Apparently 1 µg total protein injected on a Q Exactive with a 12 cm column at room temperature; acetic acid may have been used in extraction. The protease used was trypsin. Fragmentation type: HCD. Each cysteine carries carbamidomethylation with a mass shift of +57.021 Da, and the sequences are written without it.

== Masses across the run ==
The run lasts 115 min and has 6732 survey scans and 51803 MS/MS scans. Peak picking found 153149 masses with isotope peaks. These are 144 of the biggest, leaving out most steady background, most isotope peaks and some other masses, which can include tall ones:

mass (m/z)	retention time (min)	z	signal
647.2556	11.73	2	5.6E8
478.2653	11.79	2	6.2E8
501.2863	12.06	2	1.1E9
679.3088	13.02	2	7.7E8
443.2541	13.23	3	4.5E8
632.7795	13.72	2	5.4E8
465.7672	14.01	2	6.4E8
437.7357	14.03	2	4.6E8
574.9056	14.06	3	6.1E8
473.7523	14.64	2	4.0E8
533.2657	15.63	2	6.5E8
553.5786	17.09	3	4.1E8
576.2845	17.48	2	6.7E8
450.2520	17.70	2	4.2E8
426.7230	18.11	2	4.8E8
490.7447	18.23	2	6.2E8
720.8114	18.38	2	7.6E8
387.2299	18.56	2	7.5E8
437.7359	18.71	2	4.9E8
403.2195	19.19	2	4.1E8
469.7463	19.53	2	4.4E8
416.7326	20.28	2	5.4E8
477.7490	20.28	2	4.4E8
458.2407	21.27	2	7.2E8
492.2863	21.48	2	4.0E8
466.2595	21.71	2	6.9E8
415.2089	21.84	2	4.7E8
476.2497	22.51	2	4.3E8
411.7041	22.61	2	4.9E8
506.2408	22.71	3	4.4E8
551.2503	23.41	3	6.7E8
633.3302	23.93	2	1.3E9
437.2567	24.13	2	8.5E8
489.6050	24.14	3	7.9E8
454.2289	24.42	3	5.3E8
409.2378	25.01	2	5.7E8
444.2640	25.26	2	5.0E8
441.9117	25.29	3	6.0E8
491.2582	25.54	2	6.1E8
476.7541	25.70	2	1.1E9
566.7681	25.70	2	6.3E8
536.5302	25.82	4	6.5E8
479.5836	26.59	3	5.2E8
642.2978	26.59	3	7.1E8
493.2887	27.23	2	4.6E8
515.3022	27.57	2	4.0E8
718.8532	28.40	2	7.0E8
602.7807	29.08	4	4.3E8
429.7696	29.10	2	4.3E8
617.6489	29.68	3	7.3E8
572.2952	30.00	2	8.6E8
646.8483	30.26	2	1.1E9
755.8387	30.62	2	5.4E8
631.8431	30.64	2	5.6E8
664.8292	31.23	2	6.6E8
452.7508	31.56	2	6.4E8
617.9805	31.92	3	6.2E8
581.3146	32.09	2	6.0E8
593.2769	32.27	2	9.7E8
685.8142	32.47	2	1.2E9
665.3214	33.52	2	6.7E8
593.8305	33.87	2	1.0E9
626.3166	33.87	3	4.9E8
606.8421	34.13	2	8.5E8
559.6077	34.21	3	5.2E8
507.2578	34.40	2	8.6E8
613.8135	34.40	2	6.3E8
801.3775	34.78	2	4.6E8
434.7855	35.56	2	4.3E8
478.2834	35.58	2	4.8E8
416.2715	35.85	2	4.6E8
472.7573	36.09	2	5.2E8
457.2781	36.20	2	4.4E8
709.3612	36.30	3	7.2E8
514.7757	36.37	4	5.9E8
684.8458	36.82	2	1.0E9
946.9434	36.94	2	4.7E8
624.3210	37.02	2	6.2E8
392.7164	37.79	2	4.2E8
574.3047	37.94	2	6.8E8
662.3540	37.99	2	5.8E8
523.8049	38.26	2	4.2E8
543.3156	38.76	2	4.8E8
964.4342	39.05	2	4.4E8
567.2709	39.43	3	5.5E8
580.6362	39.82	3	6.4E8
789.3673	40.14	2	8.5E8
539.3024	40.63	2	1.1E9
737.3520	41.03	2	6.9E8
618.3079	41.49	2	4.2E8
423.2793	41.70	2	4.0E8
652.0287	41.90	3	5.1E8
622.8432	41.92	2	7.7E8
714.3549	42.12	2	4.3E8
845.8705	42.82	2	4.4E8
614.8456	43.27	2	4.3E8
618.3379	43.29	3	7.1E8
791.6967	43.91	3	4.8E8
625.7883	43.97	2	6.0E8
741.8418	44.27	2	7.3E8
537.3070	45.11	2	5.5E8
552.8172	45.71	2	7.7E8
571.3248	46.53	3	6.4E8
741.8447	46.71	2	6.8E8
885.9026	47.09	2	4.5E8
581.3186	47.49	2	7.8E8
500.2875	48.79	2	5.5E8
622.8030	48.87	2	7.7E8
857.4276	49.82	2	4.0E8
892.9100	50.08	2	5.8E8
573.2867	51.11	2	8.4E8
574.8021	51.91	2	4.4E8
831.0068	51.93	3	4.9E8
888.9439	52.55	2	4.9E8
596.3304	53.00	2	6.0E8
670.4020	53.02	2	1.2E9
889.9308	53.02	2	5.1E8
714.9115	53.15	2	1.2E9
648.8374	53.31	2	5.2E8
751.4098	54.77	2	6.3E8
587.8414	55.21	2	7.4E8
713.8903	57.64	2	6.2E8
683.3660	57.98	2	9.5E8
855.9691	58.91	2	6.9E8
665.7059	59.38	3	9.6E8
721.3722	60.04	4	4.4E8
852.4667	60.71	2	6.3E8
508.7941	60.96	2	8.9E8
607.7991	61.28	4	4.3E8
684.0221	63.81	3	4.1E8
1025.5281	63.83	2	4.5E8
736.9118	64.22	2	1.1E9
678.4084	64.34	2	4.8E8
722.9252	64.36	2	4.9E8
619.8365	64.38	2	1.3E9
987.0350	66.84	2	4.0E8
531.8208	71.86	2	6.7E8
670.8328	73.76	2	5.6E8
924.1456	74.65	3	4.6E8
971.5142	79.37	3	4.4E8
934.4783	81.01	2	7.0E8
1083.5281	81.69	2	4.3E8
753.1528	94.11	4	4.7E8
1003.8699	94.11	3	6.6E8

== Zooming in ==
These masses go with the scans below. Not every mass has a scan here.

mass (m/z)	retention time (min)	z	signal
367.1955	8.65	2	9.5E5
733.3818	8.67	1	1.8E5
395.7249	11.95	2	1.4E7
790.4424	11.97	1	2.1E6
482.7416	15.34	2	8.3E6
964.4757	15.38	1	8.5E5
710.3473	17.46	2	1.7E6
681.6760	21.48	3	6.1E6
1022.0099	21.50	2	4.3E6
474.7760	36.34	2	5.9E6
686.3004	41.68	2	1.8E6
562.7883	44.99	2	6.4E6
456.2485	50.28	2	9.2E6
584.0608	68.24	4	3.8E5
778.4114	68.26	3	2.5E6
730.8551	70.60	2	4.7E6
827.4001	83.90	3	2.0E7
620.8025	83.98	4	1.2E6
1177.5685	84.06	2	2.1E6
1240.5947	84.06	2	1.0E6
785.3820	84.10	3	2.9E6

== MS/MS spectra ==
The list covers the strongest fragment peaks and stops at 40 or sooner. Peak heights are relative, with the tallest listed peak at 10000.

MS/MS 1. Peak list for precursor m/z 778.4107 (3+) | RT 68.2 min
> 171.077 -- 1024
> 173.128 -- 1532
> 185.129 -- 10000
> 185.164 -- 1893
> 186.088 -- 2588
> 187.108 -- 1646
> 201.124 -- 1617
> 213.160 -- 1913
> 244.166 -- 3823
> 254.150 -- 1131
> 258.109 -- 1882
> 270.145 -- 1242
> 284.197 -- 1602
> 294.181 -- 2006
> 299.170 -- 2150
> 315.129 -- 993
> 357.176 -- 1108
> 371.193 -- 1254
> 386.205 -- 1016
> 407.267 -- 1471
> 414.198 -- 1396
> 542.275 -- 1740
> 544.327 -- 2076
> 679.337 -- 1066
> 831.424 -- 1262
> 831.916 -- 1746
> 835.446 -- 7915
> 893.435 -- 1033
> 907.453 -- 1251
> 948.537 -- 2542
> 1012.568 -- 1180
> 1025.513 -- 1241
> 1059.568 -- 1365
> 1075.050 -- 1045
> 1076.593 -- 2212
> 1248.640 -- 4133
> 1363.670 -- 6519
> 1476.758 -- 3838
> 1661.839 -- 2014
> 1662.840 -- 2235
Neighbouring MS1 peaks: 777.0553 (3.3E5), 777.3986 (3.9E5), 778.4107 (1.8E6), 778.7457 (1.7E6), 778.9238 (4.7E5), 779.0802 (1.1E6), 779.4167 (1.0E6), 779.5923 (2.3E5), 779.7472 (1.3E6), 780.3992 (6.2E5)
Potential peptides: {"AIVSTSLGQIDGDQIGSFHLFK": "99%"}
Peak labels:
> 171.077 -- 1024 <unassigned>
> 173.128 -- 1532 <int. SL-CO>
> 185.129 -- 10000 <b2>
> 185.164 -- 1893 <int. IV-CO>
> 186.088 -- 2588 <int. GQ>
> 187.108 -- 1646 <int. VS>
> 201.124 -- 1617 <int. SL>
> 213.160 -- 1913 <int. IV>
> 244.166 -- 3823 <unassigned>
> 254.150 -- 1131 <unassigned>
> 258.109 -- 1882 <unassigned>
> 270.145 -- 1242 <unassigned>
> 284.197 -- 1602 <b3>
> 294.181 -- 2006 <y2>
> 299.170 -- 2150 <unassigned>
> 315.129 -- 993 <unassigned>
> 357.176 -- 1108 <int. QID>
> 371.193 -- 1254 <unassigned>
> 386.205 -- 1016 <int. SLGQ>
> 407.267 -- 1471 <y3>
> 414.198 -- 1396 <int. GQID>
> 542.275 -- 1740 <unassigned>
> 544.327 -- 2076 <y4>
> 679.337 -- 1066 <unassigned>
> 831.424 -- 1262 <y15^2>
> 831.916 -- 1746 <unassigned>
> 835.446 -- 7915 <y7>
> 893.435 -- 1033 <unassigned>
> 907.453 -- 1251 <unassigned>
> 948.537 -- 2542 <y8>
> 1012.568 -- 1180 <unassigned>
> 1025.513 -- 1241 <y19^2>
> 1059.568 -- 1365 <y9-NH3>
> 1075.050 -- 1045 <y20^2>
> 1076.593 -- 2212 <y9>
> 1248.640 -- 4133 <y11>
> 1363.670 -- 6519 <y12>
> 1476.758 -- 3838 <y13>
> 1661.839 -- 2014 <y15>
> 1662.840 -- 2235 <y15 13C>

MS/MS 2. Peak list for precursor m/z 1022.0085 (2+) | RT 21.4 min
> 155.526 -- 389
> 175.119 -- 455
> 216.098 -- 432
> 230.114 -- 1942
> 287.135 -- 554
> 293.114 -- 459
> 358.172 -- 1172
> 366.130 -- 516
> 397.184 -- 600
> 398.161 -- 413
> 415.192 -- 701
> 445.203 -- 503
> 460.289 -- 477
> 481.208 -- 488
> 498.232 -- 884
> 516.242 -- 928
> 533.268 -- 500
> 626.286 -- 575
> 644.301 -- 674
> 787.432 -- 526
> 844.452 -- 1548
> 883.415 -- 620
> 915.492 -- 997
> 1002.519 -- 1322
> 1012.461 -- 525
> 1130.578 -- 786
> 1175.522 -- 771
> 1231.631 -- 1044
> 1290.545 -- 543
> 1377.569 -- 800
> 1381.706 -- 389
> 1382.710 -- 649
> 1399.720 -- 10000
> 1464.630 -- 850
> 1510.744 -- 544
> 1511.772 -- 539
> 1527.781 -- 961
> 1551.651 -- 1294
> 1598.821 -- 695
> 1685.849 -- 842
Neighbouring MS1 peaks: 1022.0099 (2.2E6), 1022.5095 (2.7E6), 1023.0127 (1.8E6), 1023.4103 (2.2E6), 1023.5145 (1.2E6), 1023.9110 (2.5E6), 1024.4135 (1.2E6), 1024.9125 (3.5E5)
Potential peptides: {"TQQSAQPATQSAGPTETLAR": "99%"}
Peak labels:
> 155.526 -- 389 <unassigned>
> 175.119 -- 455 <y1>
> 216.098 -- 432 <int. QS>
> 230.114 -- 1942 <b2>
> 287.135 -- 554 <int. QSA>
> 293.114 -- 459 <unassigned>
> 358.172 -- 1172 <b3>
> 366.130 -- 516 <unassigned>
> 397.184 -- 600 <unassigned>
> 398.161 -- 413 <unassigned>
> 415.192 -- 701 <int. QQSA>
> 445.203 -- 503 <b4>
> 460.289 -- 477 <y4>
> 481.208 -- 488 <unassigned>
> 498.232 -- 884 <b5-H2O>
> 516.242 -- 928 <b5>
> 533.268 -- 500 <unassigned>
> 626.286 -- 575 <b6-H2O>
> 644.301 -- 674 <b6>
> 787.432 -- 526 <y7>
> 844.452 -- 1548 <y8>
> 883.415 -- 620 <unassigned>
> 915.492 -- 997 <y9>
> 1002.519 -- 1322 <y10>
> 1012.461 -- 525 <unassigned>
> 1130.578 -- 786 <y11>
> 1175.522 -- 771 <unassigned>
> 1231.631 -- 1044 <y12>
> 1290.545 -- 543 <unassigned>
> 1377.569 -- 800 <unassigned>
> 1381.706 -- 389 <y14-H2O>
> 1382.710 -- 649 <y14-H2O 13C>
> 1399.720 -- 10000 <y14>
> 1464.630 -- 850 <unassigned>
> 1510.744 -- 544 <y15-NH3>
> 1511.772 -- 539 <unassigned>
> 1527.781 -- 961 <y15>
> 1551.651 -- 1294 <unassigned>
> 1598.821 -- 695 <y16>
> 1685.849 -- 842 <y17>

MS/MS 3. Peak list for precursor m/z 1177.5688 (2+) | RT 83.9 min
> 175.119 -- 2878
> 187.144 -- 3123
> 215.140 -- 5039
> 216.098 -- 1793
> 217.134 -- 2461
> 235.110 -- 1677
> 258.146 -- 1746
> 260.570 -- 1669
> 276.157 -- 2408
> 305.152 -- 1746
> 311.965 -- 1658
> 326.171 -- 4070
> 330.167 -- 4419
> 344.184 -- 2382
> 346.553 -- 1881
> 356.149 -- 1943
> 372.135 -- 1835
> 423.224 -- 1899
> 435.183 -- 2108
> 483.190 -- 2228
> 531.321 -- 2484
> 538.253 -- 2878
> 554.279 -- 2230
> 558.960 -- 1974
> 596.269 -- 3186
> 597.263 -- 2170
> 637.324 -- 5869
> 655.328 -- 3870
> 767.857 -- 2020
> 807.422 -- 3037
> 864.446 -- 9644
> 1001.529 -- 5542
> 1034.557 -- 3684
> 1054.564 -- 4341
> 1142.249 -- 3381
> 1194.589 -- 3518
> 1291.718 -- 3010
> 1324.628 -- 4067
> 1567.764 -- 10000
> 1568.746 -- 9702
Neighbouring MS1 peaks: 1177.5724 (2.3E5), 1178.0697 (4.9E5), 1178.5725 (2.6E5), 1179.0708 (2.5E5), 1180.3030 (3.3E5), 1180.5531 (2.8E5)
Potential peptides: {"ELTLDTNPFECGIGGLVDFEK": "99%"}
Peak labels:
> 175.119 -- 2878 <unassigned>
> 187.144 -- 3123 <unassigned>
> 215.140 -- 5039 <a2>
> 216.098 -- 1793 <int. TN>
> 217.134 -- 2461 <unassigned>
> 235.110 -- 1677 <unassigned>
> 258.146 -- 1746 <y2-H2O>
> 260.570 -- 1669 <unassigned>
> 276.157 -- 2408 <y2>
> 305.152 -- 1746 <unassigned>
> 311.965 -- 1658 <unassigned>
> 326.171 -- 4070 <b3-H2O>
> 330.167 -- 4419 <int. TLD>
> 344.184 -- 2382 <b3>
> 346.553 -- 1881 <unassigned>
> 356.149 -- 1943 <unassigned>
> 372.135 -- 1835 <unassigned>
> 423.224 -- 1899 <y3>
> 435.183 -- 2108 <unassigned>
> 483.190 -- 2228 <unassigned>
> 531.321 -- 2484 <unassigned>
> 538.253 -- 2878 <y4>
> 554.279 -- 2230 <b5-H2O>
> 558.960 -- 1974 <unassigned>
> 596.269 -- 3186 <unassigned>
> 597.263 -- 2170 <unassigned>
> 637.324 -- 5869 <y5>
> 655.328 -- 3870 <b6-H2O>
> 767.857 -- 2020 <unassigned>
> 807.422 -- 3037 <y7>
> 864.446 -- 9644 <y8>
> 1001.529 -- 5542 <unassigned>
> 1034.557 -- 3684 <y10>
> 1054.564 -- 4341 <unassigned>
> 1142.249 -- 3381 <unassigned>
> 1194.589 -- 3518 <y11>
> 1291.718 -- 3010 <unassigned>
> 1324.628 -- 4067 <unassigned>
> 1567.764 -- 10000 <y14>
> 1568.746 -- 9702 <unassigned>

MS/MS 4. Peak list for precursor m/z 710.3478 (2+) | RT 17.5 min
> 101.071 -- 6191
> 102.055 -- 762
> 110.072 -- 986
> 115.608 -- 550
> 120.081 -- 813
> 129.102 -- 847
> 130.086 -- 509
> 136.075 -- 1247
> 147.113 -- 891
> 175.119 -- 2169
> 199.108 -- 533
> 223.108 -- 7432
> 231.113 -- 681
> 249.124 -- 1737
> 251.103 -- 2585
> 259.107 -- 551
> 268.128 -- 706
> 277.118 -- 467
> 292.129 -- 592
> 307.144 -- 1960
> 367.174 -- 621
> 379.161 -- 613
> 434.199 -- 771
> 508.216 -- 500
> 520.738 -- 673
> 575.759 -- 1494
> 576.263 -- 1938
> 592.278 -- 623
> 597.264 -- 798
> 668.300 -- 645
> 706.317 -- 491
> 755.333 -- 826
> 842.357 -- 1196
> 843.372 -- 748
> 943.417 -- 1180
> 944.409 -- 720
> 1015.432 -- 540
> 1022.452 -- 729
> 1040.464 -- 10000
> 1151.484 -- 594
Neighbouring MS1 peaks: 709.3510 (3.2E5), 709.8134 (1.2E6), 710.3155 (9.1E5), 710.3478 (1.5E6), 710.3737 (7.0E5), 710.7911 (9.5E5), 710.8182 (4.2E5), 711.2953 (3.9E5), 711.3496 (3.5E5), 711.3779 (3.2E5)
Potential peptides: no confident match
A peptide near this m/z would explain some peaks: SYQPTSSAYSGDR, 2+, precursor 709.81. Ions: 175.119 y1, 251.103 b2, 379.161 b3, 434.199 y4, 597.264 y5, 668.300 y6, 755.333 y7, 943.417 y9, 1040.464 y10

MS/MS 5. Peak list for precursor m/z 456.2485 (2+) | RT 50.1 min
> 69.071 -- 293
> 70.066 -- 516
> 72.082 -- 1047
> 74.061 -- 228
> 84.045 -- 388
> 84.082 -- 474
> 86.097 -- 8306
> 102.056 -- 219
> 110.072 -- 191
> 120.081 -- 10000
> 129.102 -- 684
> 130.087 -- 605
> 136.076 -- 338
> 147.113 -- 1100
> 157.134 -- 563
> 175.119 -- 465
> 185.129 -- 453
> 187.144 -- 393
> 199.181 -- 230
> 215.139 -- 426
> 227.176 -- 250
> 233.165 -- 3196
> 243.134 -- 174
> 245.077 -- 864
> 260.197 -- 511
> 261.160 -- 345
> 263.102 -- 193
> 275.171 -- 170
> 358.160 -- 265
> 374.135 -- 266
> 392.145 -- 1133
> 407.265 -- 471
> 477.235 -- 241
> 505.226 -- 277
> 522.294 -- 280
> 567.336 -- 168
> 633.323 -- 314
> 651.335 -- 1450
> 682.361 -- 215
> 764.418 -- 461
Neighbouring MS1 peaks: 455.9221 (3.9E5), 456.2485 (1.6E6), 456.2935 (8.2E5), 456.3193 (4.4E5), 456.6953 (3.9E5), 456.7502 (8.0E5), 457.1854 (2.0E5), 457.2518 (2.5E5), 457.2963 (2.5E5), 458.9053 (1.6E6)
Potential peptides: {"FIEDFIK": "99%"}
Peak labels:
> 69.071 -- 293 <unassigned>
> 70.066 -- 516 <unassigned>
> 72.082 -- 1047 <unassigned>
> 74.061 -- 228 <unassigned>
> 84.045 -- 388 <E-H2O immonium>
> 84.082 -- 474 <K-NH3 immonium>
> 86.097 -- 8306 <L/I immonium>
> 102.056 -- 219 <E immonium>
> 110.072 -- 191 <unassigned>
> 120.081 -- 10000 <F immonium>
> 129.102 -- 684 <y1-H2O>
> 130.087 -- 605 <y1-NH3>
> 136.076 -- 338 <unassigned>
> 147.113 -- 1100 <y1>
> 157.134 -- 563 <unassigned>
> 175.119 -- 465 <unassigned>
> 185.129 -- 453 <unassigned>
> 187.144 -- 393 <unassigned>
> 199.181 -- 230 <unassigned>
> 215.139 -- 426 <int. IE-CO>
> 227.176 -- 250 <unassigned>
> 233.165 -- 3196 <a2>
> 243.134 -- 174 <int. IE>
> 245.077 -- 864 <int. ED>
> 260.197 -- 511 <y2>
> 261.160 -- 345 <b2>
> 263.102 -- 193 <int. DF>
> 275.171 -- 170 <unassigned>
> 358.160 -- 265 <int. IED>
> 374.135 -- 266 <int. EDF-H2O>
> 392.145 -- 1133 <int. EDF>
> 407.265 -- 471 <y3>
> 477.235 -- 241 <a4>
> 505.226 -- 277 <b4>
> 522.294 -- 280 <y4>
> 567.336 -- 168 <unassigned>
> 633.323 -- 314 <y5-H2O>
> 651.335 -- 1450 <y5>
> 682.361 -- 215 <unassigned>
> 764.418 -- 461 <y6>

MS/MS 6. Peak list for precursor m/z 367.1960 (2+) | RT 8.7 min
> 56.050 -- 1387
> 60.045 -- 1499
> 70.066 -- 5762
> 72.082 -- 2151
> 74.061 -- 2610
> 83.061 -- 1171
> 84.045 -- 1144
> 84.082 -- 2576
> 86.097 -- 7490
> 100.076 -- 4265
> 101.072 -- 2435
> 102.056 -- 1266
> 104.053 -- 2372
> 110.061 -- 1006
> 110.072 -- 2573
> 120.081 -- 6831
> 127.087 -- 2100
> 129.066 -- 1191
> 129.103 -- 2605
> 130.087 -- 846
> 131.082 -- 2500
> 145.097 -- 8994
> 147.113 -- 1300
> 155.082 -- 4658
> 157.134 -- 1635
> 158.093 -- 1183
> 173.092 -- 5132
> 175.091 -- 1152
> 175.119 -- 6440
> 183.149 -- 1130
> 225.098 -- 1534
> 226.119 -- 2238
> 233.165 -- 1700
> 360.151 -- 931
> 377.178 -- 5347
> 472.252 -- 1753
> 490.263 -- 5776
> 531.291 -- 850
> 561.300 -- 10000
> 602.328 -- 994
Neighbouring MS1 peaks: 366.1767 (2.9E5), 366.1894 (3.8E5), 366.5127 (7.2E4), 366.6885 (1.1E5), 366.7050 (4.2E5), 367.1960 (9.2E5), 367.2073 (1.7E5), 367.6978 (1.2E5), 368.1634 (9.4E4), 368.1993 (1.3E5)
Potential peptides: {"ATALSDR": "99%"}
Peak labels:
> 56.050 -- 1387 <unassigned>
> 60.045 -- 1499 <S immonium>
> 70.066 -- 5762 <unassigned>
> 72.082 -- 2151 <unassigned>
> 74.061 -- 2610 <T immonium>
> 83.061 -- 1171 <unassigned>
> 84.045 -- 1144 <unassigned>
> 84.082 -- 2576 <unassigned>
> 86.097 -- 7490 <L/I immonium>
> 100.076 -- 4265 <unassigned>
> 101.072 -- 2435 <unassigned>
> 102.056 -- 1266 <unassigned>
> 104.053 -- 2372 <unassigned>
> 110.061 -- 1006 <unassigned>
> 110.072 -- 2573 <unassigned>
> 120.081 -- 6831 <unassigned>
> 127.087 -- 2100 <unassigned>
> 129.066 -- 1191 <unassigned>
> 129.103 -- 2605 <unassigned>
> 130.087 -- 846 <unassigned>
> 131.082 -- 2500 <unassigned>
> 145.097 -- 8994 <a2>
> 147.113 -- 1300 <unassigned>
> 155.082 -- 4658 <b2-H2O>
> 157.134 -- 1635 <unassigned>
> 158.093 -- 1183 <y1-NH3>
> 173.092 -- 5132 <b2>
> 175.091 -- 1152 <unassigned>
> 175.119 -- 6440 <y1>
> 183.149 -- 1130 <unassigned>
> 225.098 -- 1534 <unassigned>
> 226.119 -- 2238 <b3-H2O>
> 233.165 -- 1700 <unassigned>
> 360.151 -- 931 <y3-NH3>
> 377.178 -- 5347 <y3>
> 472.252 -- 1753 <y4-H2O>
> 490.263 -- 5776 <y4>
> 531.291 -- 850 <unassigned>
> 561.300 -- 10000 <y5>
> 602.328 -- 994 <unassigned>

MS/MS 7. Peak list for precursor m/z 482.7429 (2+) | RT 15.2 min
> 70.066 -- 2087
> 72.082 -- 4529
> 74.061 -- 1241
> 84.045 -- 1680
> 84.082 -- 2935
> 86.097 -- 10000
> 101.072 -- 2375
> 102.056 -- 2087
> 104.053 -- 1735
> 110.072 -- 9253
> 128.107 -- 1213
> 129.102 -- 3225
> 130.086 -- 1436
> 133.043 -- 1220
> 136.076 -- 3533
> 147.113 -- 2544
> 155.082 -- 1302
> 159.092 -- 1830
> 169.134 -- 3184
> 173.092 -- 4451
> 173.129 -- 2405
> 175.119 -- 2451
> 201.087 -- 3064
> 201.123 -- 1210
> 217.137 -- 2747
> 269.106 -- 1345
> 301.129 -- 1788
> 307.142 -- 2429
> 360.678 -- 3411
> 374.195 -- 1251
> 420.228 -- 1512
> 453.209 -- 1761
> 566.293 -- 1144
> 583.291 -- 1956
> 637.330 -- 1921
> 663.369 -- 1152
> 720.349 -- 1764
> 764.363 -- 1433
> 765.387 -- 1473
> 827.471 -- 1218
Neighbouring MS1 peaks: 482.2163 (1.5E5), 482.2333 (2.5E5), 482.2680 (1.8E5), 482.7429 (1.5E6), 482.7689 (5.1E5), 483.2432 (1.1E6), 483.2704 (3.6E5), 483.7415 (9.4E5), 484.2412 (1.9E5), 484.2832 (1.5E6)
Potential peptides: {"IMHYICK": "99%"}
Peak labels:
> 70.066 -- 2087 <unassigned>
> 72.082 -- 4529 <unassigned>
> 74.061 -- 1241 <unassigned>
> 84.045 -- 1680 <unassigned>
> 84.082 -- 2935 <K-NH3 immonium>
> 86.097 -- 10000 <L/I immonium>
> 101.072 -- 2375 <unassigned>
> 102.056 -- 2087 <unassigned>
> 104.053 -- 1735 <M immonium>
> 110.072 -- 9253 <H immonium>
> 128.107 -- 1213 <unassigned>
> 129.102 -- 3225 <y1-H2O>
> 130.086 -- 1436 <y1-NH3>
> 133.043 -- 1220 <C(cam) immonium>
> 136.076 -- 3533 <Y immonium>
> 147.113 -- 2544 <y1>
> 155.082 -- 1302 <unassigned>
> 159.092 -- 1830 <unassigned>
> 169.134 -- 3184 <unassigned>
> 173.092 -- 4451 <unassigned>
> 173.129 -- 2405 <unassigned>
> 175.119 -- 2451 <unassigned>
> 201.087 -- 3064 <unassigned>
> 201.123 -- 1210 <unassigned>
> 217.137 -- 2747 <a2>
> 269.106 -- 1345 <int. MH>
> 301.129 -- 1788 <int. HY>
> 307.142 -- 2429 <y2>
> 360.678 -- 3411 <y5^2>
> 374.195 -- 1251 <unassigned>
> 420.228 -- 1512 <y3>
> 453.209 -- 1761 <unassigned>
> 566.293 -- 1144 <unassigned>
> 583.291 -- 1956 <y4>
> 637.330 -- 1921 <unassigned>
> 663.369 -- 1152 <unassigned>
> 720.349 -- 1764 <y5>
> 764.363 -- 1433 <unassigned>
> 765.387 -- 1473 <unassigned>
> 827.471 -- 1218 <unassigned>
Probably mixed in: AEQAIYDR, 2+, precursor 483.24. Ions: 175.119 y1, 201.087 b2, 453.209 y3, 566.293 y4, 637.330 y5, 765.387 y6

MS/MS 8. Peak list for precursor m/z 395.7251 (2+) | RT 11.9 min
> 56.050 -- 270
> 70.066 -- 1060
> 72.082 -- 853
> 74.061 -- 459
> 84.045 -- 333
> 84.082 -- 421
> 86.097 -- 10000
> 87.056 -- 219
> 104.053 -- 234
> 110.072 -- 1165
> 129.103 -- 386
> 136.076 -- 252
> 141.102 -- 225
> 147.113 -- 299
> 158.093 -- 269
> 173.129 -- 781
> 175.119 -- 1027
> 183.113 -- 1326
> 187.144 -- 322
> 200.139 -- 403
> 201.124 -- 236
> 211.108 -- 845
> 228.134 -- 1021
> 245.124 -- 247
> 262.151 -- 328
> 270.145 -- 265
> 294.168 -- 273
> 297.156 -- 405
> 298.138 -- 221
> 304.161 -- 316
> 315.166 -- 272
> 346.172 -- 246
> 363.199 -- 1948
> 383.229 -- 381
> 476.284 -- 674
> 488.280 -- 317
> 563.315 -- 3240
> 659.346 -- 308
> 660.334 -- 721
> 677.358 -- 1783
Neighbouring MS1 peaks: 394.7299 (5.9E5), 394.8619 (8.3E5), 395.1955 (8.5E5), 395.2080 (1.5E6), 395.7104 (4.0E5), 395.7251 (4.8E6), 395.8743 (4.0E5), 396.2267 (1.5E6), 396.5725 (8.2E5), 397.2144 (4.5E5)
Potential peptides: {"LNSLTSR": "99%"}
Peak labels:
> 56.050 -- 270 <unassigned>
> 70.066 -- 1060 <unassigned>
> 72.082 -- 853 <unassigned>
> 74.061 -- 459 <T immonium>
> 84.045 -- 333 <unassigned>
> 84.082 -- 421 <unassigned>
> 86.097 -- 10000 <L/I immonium>
> 87.056 -- 219 <N immonium>
> 104.053 -- 234 <unassigned>
> 110.072 -- 1165 <unassigned>
> 129.103 -- 386 <unassigned>
> 136.076 -- 252 <unassigned>
> 141.102 -- 225 <unassigned>
> 147.113 -- 299 <unassigned>
> 158.093 -- 269 <y1-NH3>
> 173.129 -- 781 <int. SL-CO>
> 175.119 -- 1027 <y1>
> 183.113 -- 1326 <int. SL-H2O>
> 187.144 -- 322 <unassigned>
> 200.139 -- 403 <a2>
> 201.124 -- 236 <int. SL>
> 211.108 -- 845 <b2-NH3>
> 228.134 -- 1021 <b2>
> 245.124 -- 247 <y2-NH3>
> 262.151 -- 328 <y2>
> 270.145 -- 265 <unassigned>
> 294.168 -- 273 <unassigned>
> 297.156 -- 405 <b3-H2O>
> 298.138 -- 221 <b3-NH3>
> 304.161 -- 316 <unassigned>
> 315.166 -- 272 <b3>
> 346.172 -- 246 <y3-NH3>
> 363.199 -- 1948 <y3>
> 383.229 -- 381 <unassigned>
> 476.284 -- 674 <y4>
> 488.280 -- 317 <unassigned>
> 563.315 -- 3240 <y5>
> 659.346 -- 308 <y6-H2O>
> 660.334 -- 721 <y6-NH3>
> 677.358 -- 1783 <y6>

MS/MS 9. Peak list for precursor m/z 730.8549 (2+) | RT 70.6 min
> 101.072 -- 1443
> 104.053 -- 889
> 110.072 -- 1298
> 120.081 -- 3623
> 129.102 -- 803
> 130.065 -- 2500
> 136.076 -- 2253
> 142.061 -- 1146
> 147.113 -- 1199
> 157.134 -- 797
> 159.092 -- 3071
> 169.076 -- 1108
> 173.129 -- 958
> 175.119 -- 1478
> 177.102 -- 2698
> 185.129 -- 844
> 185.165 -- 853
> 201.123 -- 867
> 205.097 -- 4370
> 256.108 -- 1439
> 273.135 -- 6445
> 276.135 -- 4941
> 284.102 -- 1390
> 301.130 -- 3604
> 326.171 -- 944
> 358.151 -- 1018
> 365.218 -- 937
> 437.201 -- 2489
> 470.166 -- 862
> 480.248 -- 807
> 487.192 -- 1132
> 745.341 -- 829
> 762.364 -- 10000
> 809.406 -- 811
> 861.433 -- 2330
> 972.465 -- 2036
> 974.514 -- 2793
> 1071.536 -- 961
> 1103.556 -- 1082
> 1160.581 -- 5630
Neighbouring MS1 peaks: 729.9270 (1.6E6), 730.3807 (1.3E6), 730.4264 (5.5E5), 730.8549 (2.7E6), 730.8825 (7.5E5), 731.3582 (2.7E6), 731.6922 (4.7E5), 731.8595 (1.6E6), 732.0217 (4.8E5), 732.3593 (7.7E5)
Potential peptides: {"NWGELVPIDMMR": "99%"}
Peak labels:
> 101.072 -- 1443 <unassigned>
> 104.053 -- 889 <M immonium>
> 110.072 -- 1298 <unassigned>
> 120.081 -- 3623 <unassigned>
> 129.102 -- 803 <unassigned>
> 130.065 -- 2500 <unassigned>
> 136.076 -- 2253 <unassigned>
> 142.061 -- 1146 <unassigned>
> 147.113 -- 1199 <unassigned>
> 157.134 -- 797 <unassigned>
> 159.092 -- 3071 <W immonium>
> 169.076 -- 1108 <unassigned>
> 173.129 -- 958 <unassigned>
> 175.119 -- 1478 <y1>
> 177.102 -- 2698 <unassigned>
> 185.129 -- 844 <unassigned>
> 185.165 -- 853 <unassigned>
> 201.123 -- 867 <unassigned>
> 205.097 -- 4370 <unassigned>
> 256.108 -- 1439 <unassigned>
> 273.135 -- 6445 <a2>
> 276.135 -- 4941 <unassigned>
> 284.102 -- 1390 <b2-NH3>
> 301.130 -- 3604 <b2>
> 326.171 -- 944 <int. PID>
> 358.151 -- 1018 <b3>
> 365.218 -- 937 <unassigned>
> 437.201 -- 2489 <y3>
> 470.166 -- 862 <b4-NH3>
> 480.248 -- 807 <unassigned>
> 487.192 -- 1132 <b4>
> 745.341 -- 829 <y6-NH3>
> 762.364 -- 10000 <y6>
> 809.406 -- 811 <unassigned>
> 861.433 -- 2330 <y7>
> 972.465 -- 2036 <unassigned>
> 974.514 -- 2793 <y8>
> 1071.536 -- 961 <unassigned>
> 1103.556 -- 1082 <y9>
> 1160.581 -- 5630 <y10>
Probably mixed in: GFALVYDTIDFAK, 2+, precursor 730.38. Ions: 147.113 y1, 205.097 b2, 276.135 b3, 365.218 y3, 480.248 y4, 809.406 y7, 972.465 y8, 1071.536 y9

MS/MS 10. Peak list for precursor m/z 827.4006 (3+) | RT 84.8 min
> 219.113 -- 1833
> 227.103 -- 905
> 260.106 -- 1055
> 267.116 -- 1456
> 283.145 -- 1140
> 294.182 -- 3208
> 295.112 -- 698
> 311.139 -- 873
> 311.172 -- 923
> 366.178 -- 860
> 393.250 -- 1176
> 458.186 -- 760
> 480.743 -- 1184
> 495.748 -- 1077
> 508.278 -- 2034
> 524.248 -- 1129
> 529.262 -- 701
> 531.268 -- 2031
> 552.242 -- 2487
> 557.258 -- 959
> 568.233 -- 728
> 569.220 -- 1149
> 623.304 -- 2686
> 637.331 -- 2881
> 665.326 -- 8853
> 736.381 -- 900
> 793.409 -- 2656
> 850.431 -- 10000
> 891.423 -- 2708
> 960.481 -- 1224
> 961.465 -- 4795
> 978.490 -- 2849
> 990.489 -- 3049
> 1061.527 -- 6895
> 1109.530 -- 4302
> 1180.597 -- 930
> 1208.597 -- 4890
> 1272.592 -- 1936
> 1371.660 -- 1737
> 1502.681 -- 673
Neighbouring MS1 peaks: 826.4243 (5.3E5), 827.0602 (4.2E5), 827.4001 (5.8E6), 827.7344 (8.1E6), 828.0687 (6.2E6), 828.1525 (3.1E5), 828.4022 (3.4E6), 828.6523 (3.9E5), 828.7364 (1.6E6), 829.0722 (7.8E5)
Potential peptides: {"GELDHLPEVAFYMQGGIDDVFK": "99%"}
Peak labels:
> 219.113 -- 1833 <int. AF>
> 227.103 -- 905 <int. PE>
> 260.106 -- 1055 <int. MQ>
> 267.116 -- 1456 <int. YM-CO>
> 283.145 -- 1140 <int. FY-CO>
> 294.182 -- 3208 <y2>
> 295.112 -- 698 <int. YM>
> 311.139 -- 873 <int. FY>
> 311.172 -- 923 <unassigned>
> 366.178 -- 860 <int. LDH>
> 393.250 -- 1176 <y3>
> 458.186 -- 760 <unassigned>
> 480.743 -- 1184 <y9-H2O^2>
> 495.748 -- 1077 <b9^2>
> 508.278 -- 2034 <y4>
> 524.248 -- 1129 <a5>
> 529.262 -- 701 <unassigned>
> 531.268 -- 2031 <b10^2>
> 552.242 -- 2487 <b5>
> 557.258 -- 959 <unassigned>
> 568.233 -- 728 <unassigned>
> 569.220 -- 1149 <unassigned>
> 623.304 -- 2686 <y5>
> 637.331 -- 2881 <a6>
> 665.326 -- 8853 <b6>
> 736.381 -- 900 <unassigned>
> 793.409 -- 2656 <y7>
> 850.431 -- 10000 <y8>
> 891.423 -- 2708 <b8>
> 960.481 -- 1224 <y9-H2O>
> 961.465 -- 4795 <y9-NH3>
> 978.490 -- 2849 <y9>
> 990.489 -- 3049 <b9>
> 1061.527 -- 6895 <b10>
> 1109.530 -- 4302 <y10>
> 1180.597 -- 930 <a11>
> 1208.597 -- 4890 <b11>
> 1272.592 -- 1936 <y11>
> 1371.660 -- 1737 <b12>
> 1502.681 -- 673 <unassigned>

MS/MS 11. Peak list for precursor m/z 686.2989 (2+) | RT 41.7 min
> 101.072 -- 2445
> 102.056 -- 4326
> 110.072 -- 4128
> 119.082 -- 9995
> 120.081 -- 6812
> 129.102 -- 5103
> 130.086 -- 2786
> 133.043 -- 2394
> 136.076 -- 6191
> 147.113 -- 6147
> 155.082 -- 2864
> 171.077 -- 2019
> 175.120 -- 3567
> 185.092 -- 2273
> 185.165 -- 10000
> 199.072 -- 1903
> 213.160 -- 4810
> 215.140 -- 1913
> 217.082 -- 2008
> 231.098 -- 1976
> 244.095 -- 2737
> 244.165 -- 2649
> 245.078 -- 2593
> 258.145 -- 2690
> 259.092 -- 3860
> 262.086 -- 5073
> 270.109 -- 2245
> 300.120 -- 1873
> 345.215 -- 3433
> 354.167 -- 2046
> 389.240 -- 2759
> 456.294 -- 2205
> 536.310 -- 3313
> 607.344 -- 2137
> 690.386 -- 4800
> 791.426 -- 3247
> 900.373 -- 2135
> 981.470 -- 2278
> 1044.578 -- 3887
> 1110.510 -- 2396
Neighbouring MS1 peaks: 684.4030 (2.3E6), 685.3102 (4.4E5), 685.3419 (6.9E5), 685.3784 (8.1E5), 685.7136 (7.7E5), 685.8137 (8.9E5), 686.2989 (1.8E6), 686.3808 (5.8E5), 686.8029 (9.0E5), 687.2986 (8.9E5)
Potential peptides: {"TCENEMAFLEK": "99%"}
Peak labels:
> 101.072 -- 2445 <unassigned>
> 102.056 -- 4326 <E immonium>
> 110.072 -- 4128 <unassigned>
> 119.082 -- 9995 <unassigned>
> 120.081 -- 6812 <F immonium>
> 129.102 -- 5103 <y1-H2O>
> 130.086 -- 2786 <y1-NH3>
> 133.043 -- 2394 <C(cam) immonium>
> 136.076 -- 6191 <unassigned>
> 147.113 -- 6147 <y1>
> 155.082 -- 2864 <unassigned>
> 171.077 -- 2019 <unassigned>
> 175.120 -- 3567 <unassigned>
> 185.092 -- 2273 <unassigned>
> 185.165 -- 10000 <unassigned>
> 199.072 -- 1903 <unassigned>
> 213.160 -- 4810 <unassigned>
> 215.140 -- 1913 <unassigned>
> 217.082 -- 2008 <unassigned>
> 231.098 -- 1976 <unassigned>
> 244.095 -- 2737 <unassigned>
> 244.165 -- 2649 <unassigned>
> 245.078 -- 2593 <unassigned>
> 258.145 -- 2690 <y2-H2O>
> 259.092 -- 3860 <unassigned>
> 262.086 -- 5073 <b2>
> 270.109 -- 2245 <unassigned>
> 300.120 -- 1873 <unassigned>
> 345.215 -- 3433 <unassigned>
> 354.167 -- 2046 <unassigned>
> 389.240 -- 2759 <y3>
> 456.294 -- 2205 <unassigned>
> 536.310 -- 3313 <y4>
> 607.344 -- 2137 <y5>
> 690.386 -- 4800 <unassigned>
> 791.426 -- 3247 <unassigned>
> 900.373 -- 2135 <unassigned>
> 981.470 -- 2278 <y8>
> 1044.578 -- 3887 <unassigned>
> 1110.510 -- 2396 <y9>

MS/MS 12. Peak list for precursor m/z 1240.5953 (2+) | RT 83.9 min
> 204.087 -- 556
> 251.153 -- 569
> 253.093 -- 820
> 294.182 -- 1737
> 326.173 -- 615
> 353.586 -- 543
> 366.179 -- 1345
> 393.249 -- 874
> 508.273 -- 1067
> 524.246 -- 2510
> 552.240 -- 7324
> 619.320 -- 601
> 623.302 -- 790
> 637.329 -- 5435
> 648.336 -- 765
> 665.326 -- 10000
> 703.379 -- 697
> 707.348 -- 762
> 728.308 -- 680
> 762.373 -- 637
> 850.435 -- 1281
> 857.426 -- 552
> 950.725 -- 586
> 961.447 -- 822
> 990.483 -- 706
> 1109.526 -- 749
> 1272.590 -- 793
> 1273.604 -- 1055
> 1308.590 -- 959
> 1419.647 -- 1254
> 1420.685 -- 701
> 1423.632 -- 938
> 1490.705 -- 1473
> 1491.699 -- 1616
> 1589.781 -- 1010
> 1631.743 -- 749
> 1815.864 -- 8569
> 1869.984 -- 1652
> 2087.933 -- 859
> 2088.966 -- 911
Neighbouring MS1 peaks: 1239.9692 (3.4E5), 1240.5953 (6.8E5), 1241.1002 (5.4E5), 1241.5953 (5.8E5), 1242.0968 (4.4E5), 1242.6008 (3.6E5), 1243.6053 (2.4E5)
The same neutral mass as scan 10, in a different charge state. Shared peaks include scan 10's b9, y2, y3, y4, y5, y8, y10 and y11.
Potential peptides: {"GELDHLPEVAFYMQGGIDDVFK": "99%"}
Peak labels:
> 204.087 -- 556 <unassigned>
> 251.153 -- 569 <unassigned>
> 253.093 -- 820 <int. DH>
> 294.182 -- 1737 <y2>
> 326.173 -- 615 <int. PEV>
> 353.586 -- 543 <unassigned>
> 366.179 -- 1345 <int. LDH>
> 393.249 -- 874 <y3>
> 508.273 -- 1067 <y4>
> 524.246 -- 2510 <a5>
> 552.240 -- 7324 <b5>
> 619.320 -- 601 <unassigned>
> 623.302 -- 790 <y5>
> 637.329 -- 5435 <a6>
> 648.336 -- 765 <unassigned>
> 665.326 -- 10000 <b6>
> 703.379 -- 697 <unassigned>
> 707.348 -- 762 <unassigned>
> 728.308 -- 680 <unassigned>
> 762.373 -- 637 <b7>
> 850.435 -- 1281 <y8>
> 857.426 -- 552 <unassigned>
> 950.725 -- 586 <unassigned>
> 961.447 -- 822 <y9-NH3>
> 990.483 -- 706 <b9>
> 1109.526 -- 749 <y10>
> 1272.590 -- 793 <y11>
> 1273.604 -- 1055 <y11 13C>
> 1308.590 -- 959 <unassigned>
> 1419.647 -- 1254 <y12>
> 1420.685 -- 701 <unassigned>
> 1423.632 -- 938 <unassigned>
> 1490.705 -- 1473 <y13>
> 1491.699 -- 1616 <y13 13C>
> 1589.781 -- 1010 <y14>
> 1631.743 -- 749 <unassigned>
> 1815.864 -- 8569 <y16>
> 1869.984 -- 1652 <unassigned>
> 2087.933 -- 859 <b19>
> 2088.966 -- 911 <unassigned>

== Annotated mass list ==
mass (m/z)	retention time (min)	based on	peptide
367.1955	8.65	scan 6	ATALSDR
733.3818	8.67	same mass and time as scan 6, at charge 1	ATALSDR
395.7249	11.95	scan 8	LNSLTSR
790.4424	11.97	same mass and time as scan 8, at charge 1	LNSLTSR
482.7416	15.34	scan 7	IMHYICK
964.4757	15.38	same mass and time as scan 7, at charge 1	IMHYICK
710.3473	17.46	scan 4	unknown
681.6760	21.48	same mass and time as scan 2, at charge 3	TQQSAQPATQSAGPTETLAR
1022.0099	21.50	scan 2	TQQSAQPATQSAGPTETLAR
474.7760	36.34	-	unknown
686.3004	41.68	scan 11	TCENEMAFLEK
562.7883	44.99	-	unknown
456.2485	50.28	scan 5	FIEDFIK
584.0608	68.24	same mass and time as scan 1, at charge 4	AIVSTSLGQIDGDQIGSFHLFK
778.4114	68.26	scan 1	AIVSTSLGQIDGDQIGSFHLFK
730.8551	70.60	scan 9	NWGELVPIDMMR
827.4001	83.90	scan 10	GELDHLPEVAFYMQGGIDDVFK
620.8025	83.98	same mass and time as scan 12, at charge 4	GELDHLPEVAFYMQGGIDDVFK
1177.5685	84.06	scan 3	ELTLDTNPFECGIGGLVDFEK
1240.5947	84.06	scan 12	GELDHLPEVAFYMQGGIDDVFK
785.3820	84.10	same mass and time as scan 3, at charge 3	ELTLDTNPFECGIGGLVDFEK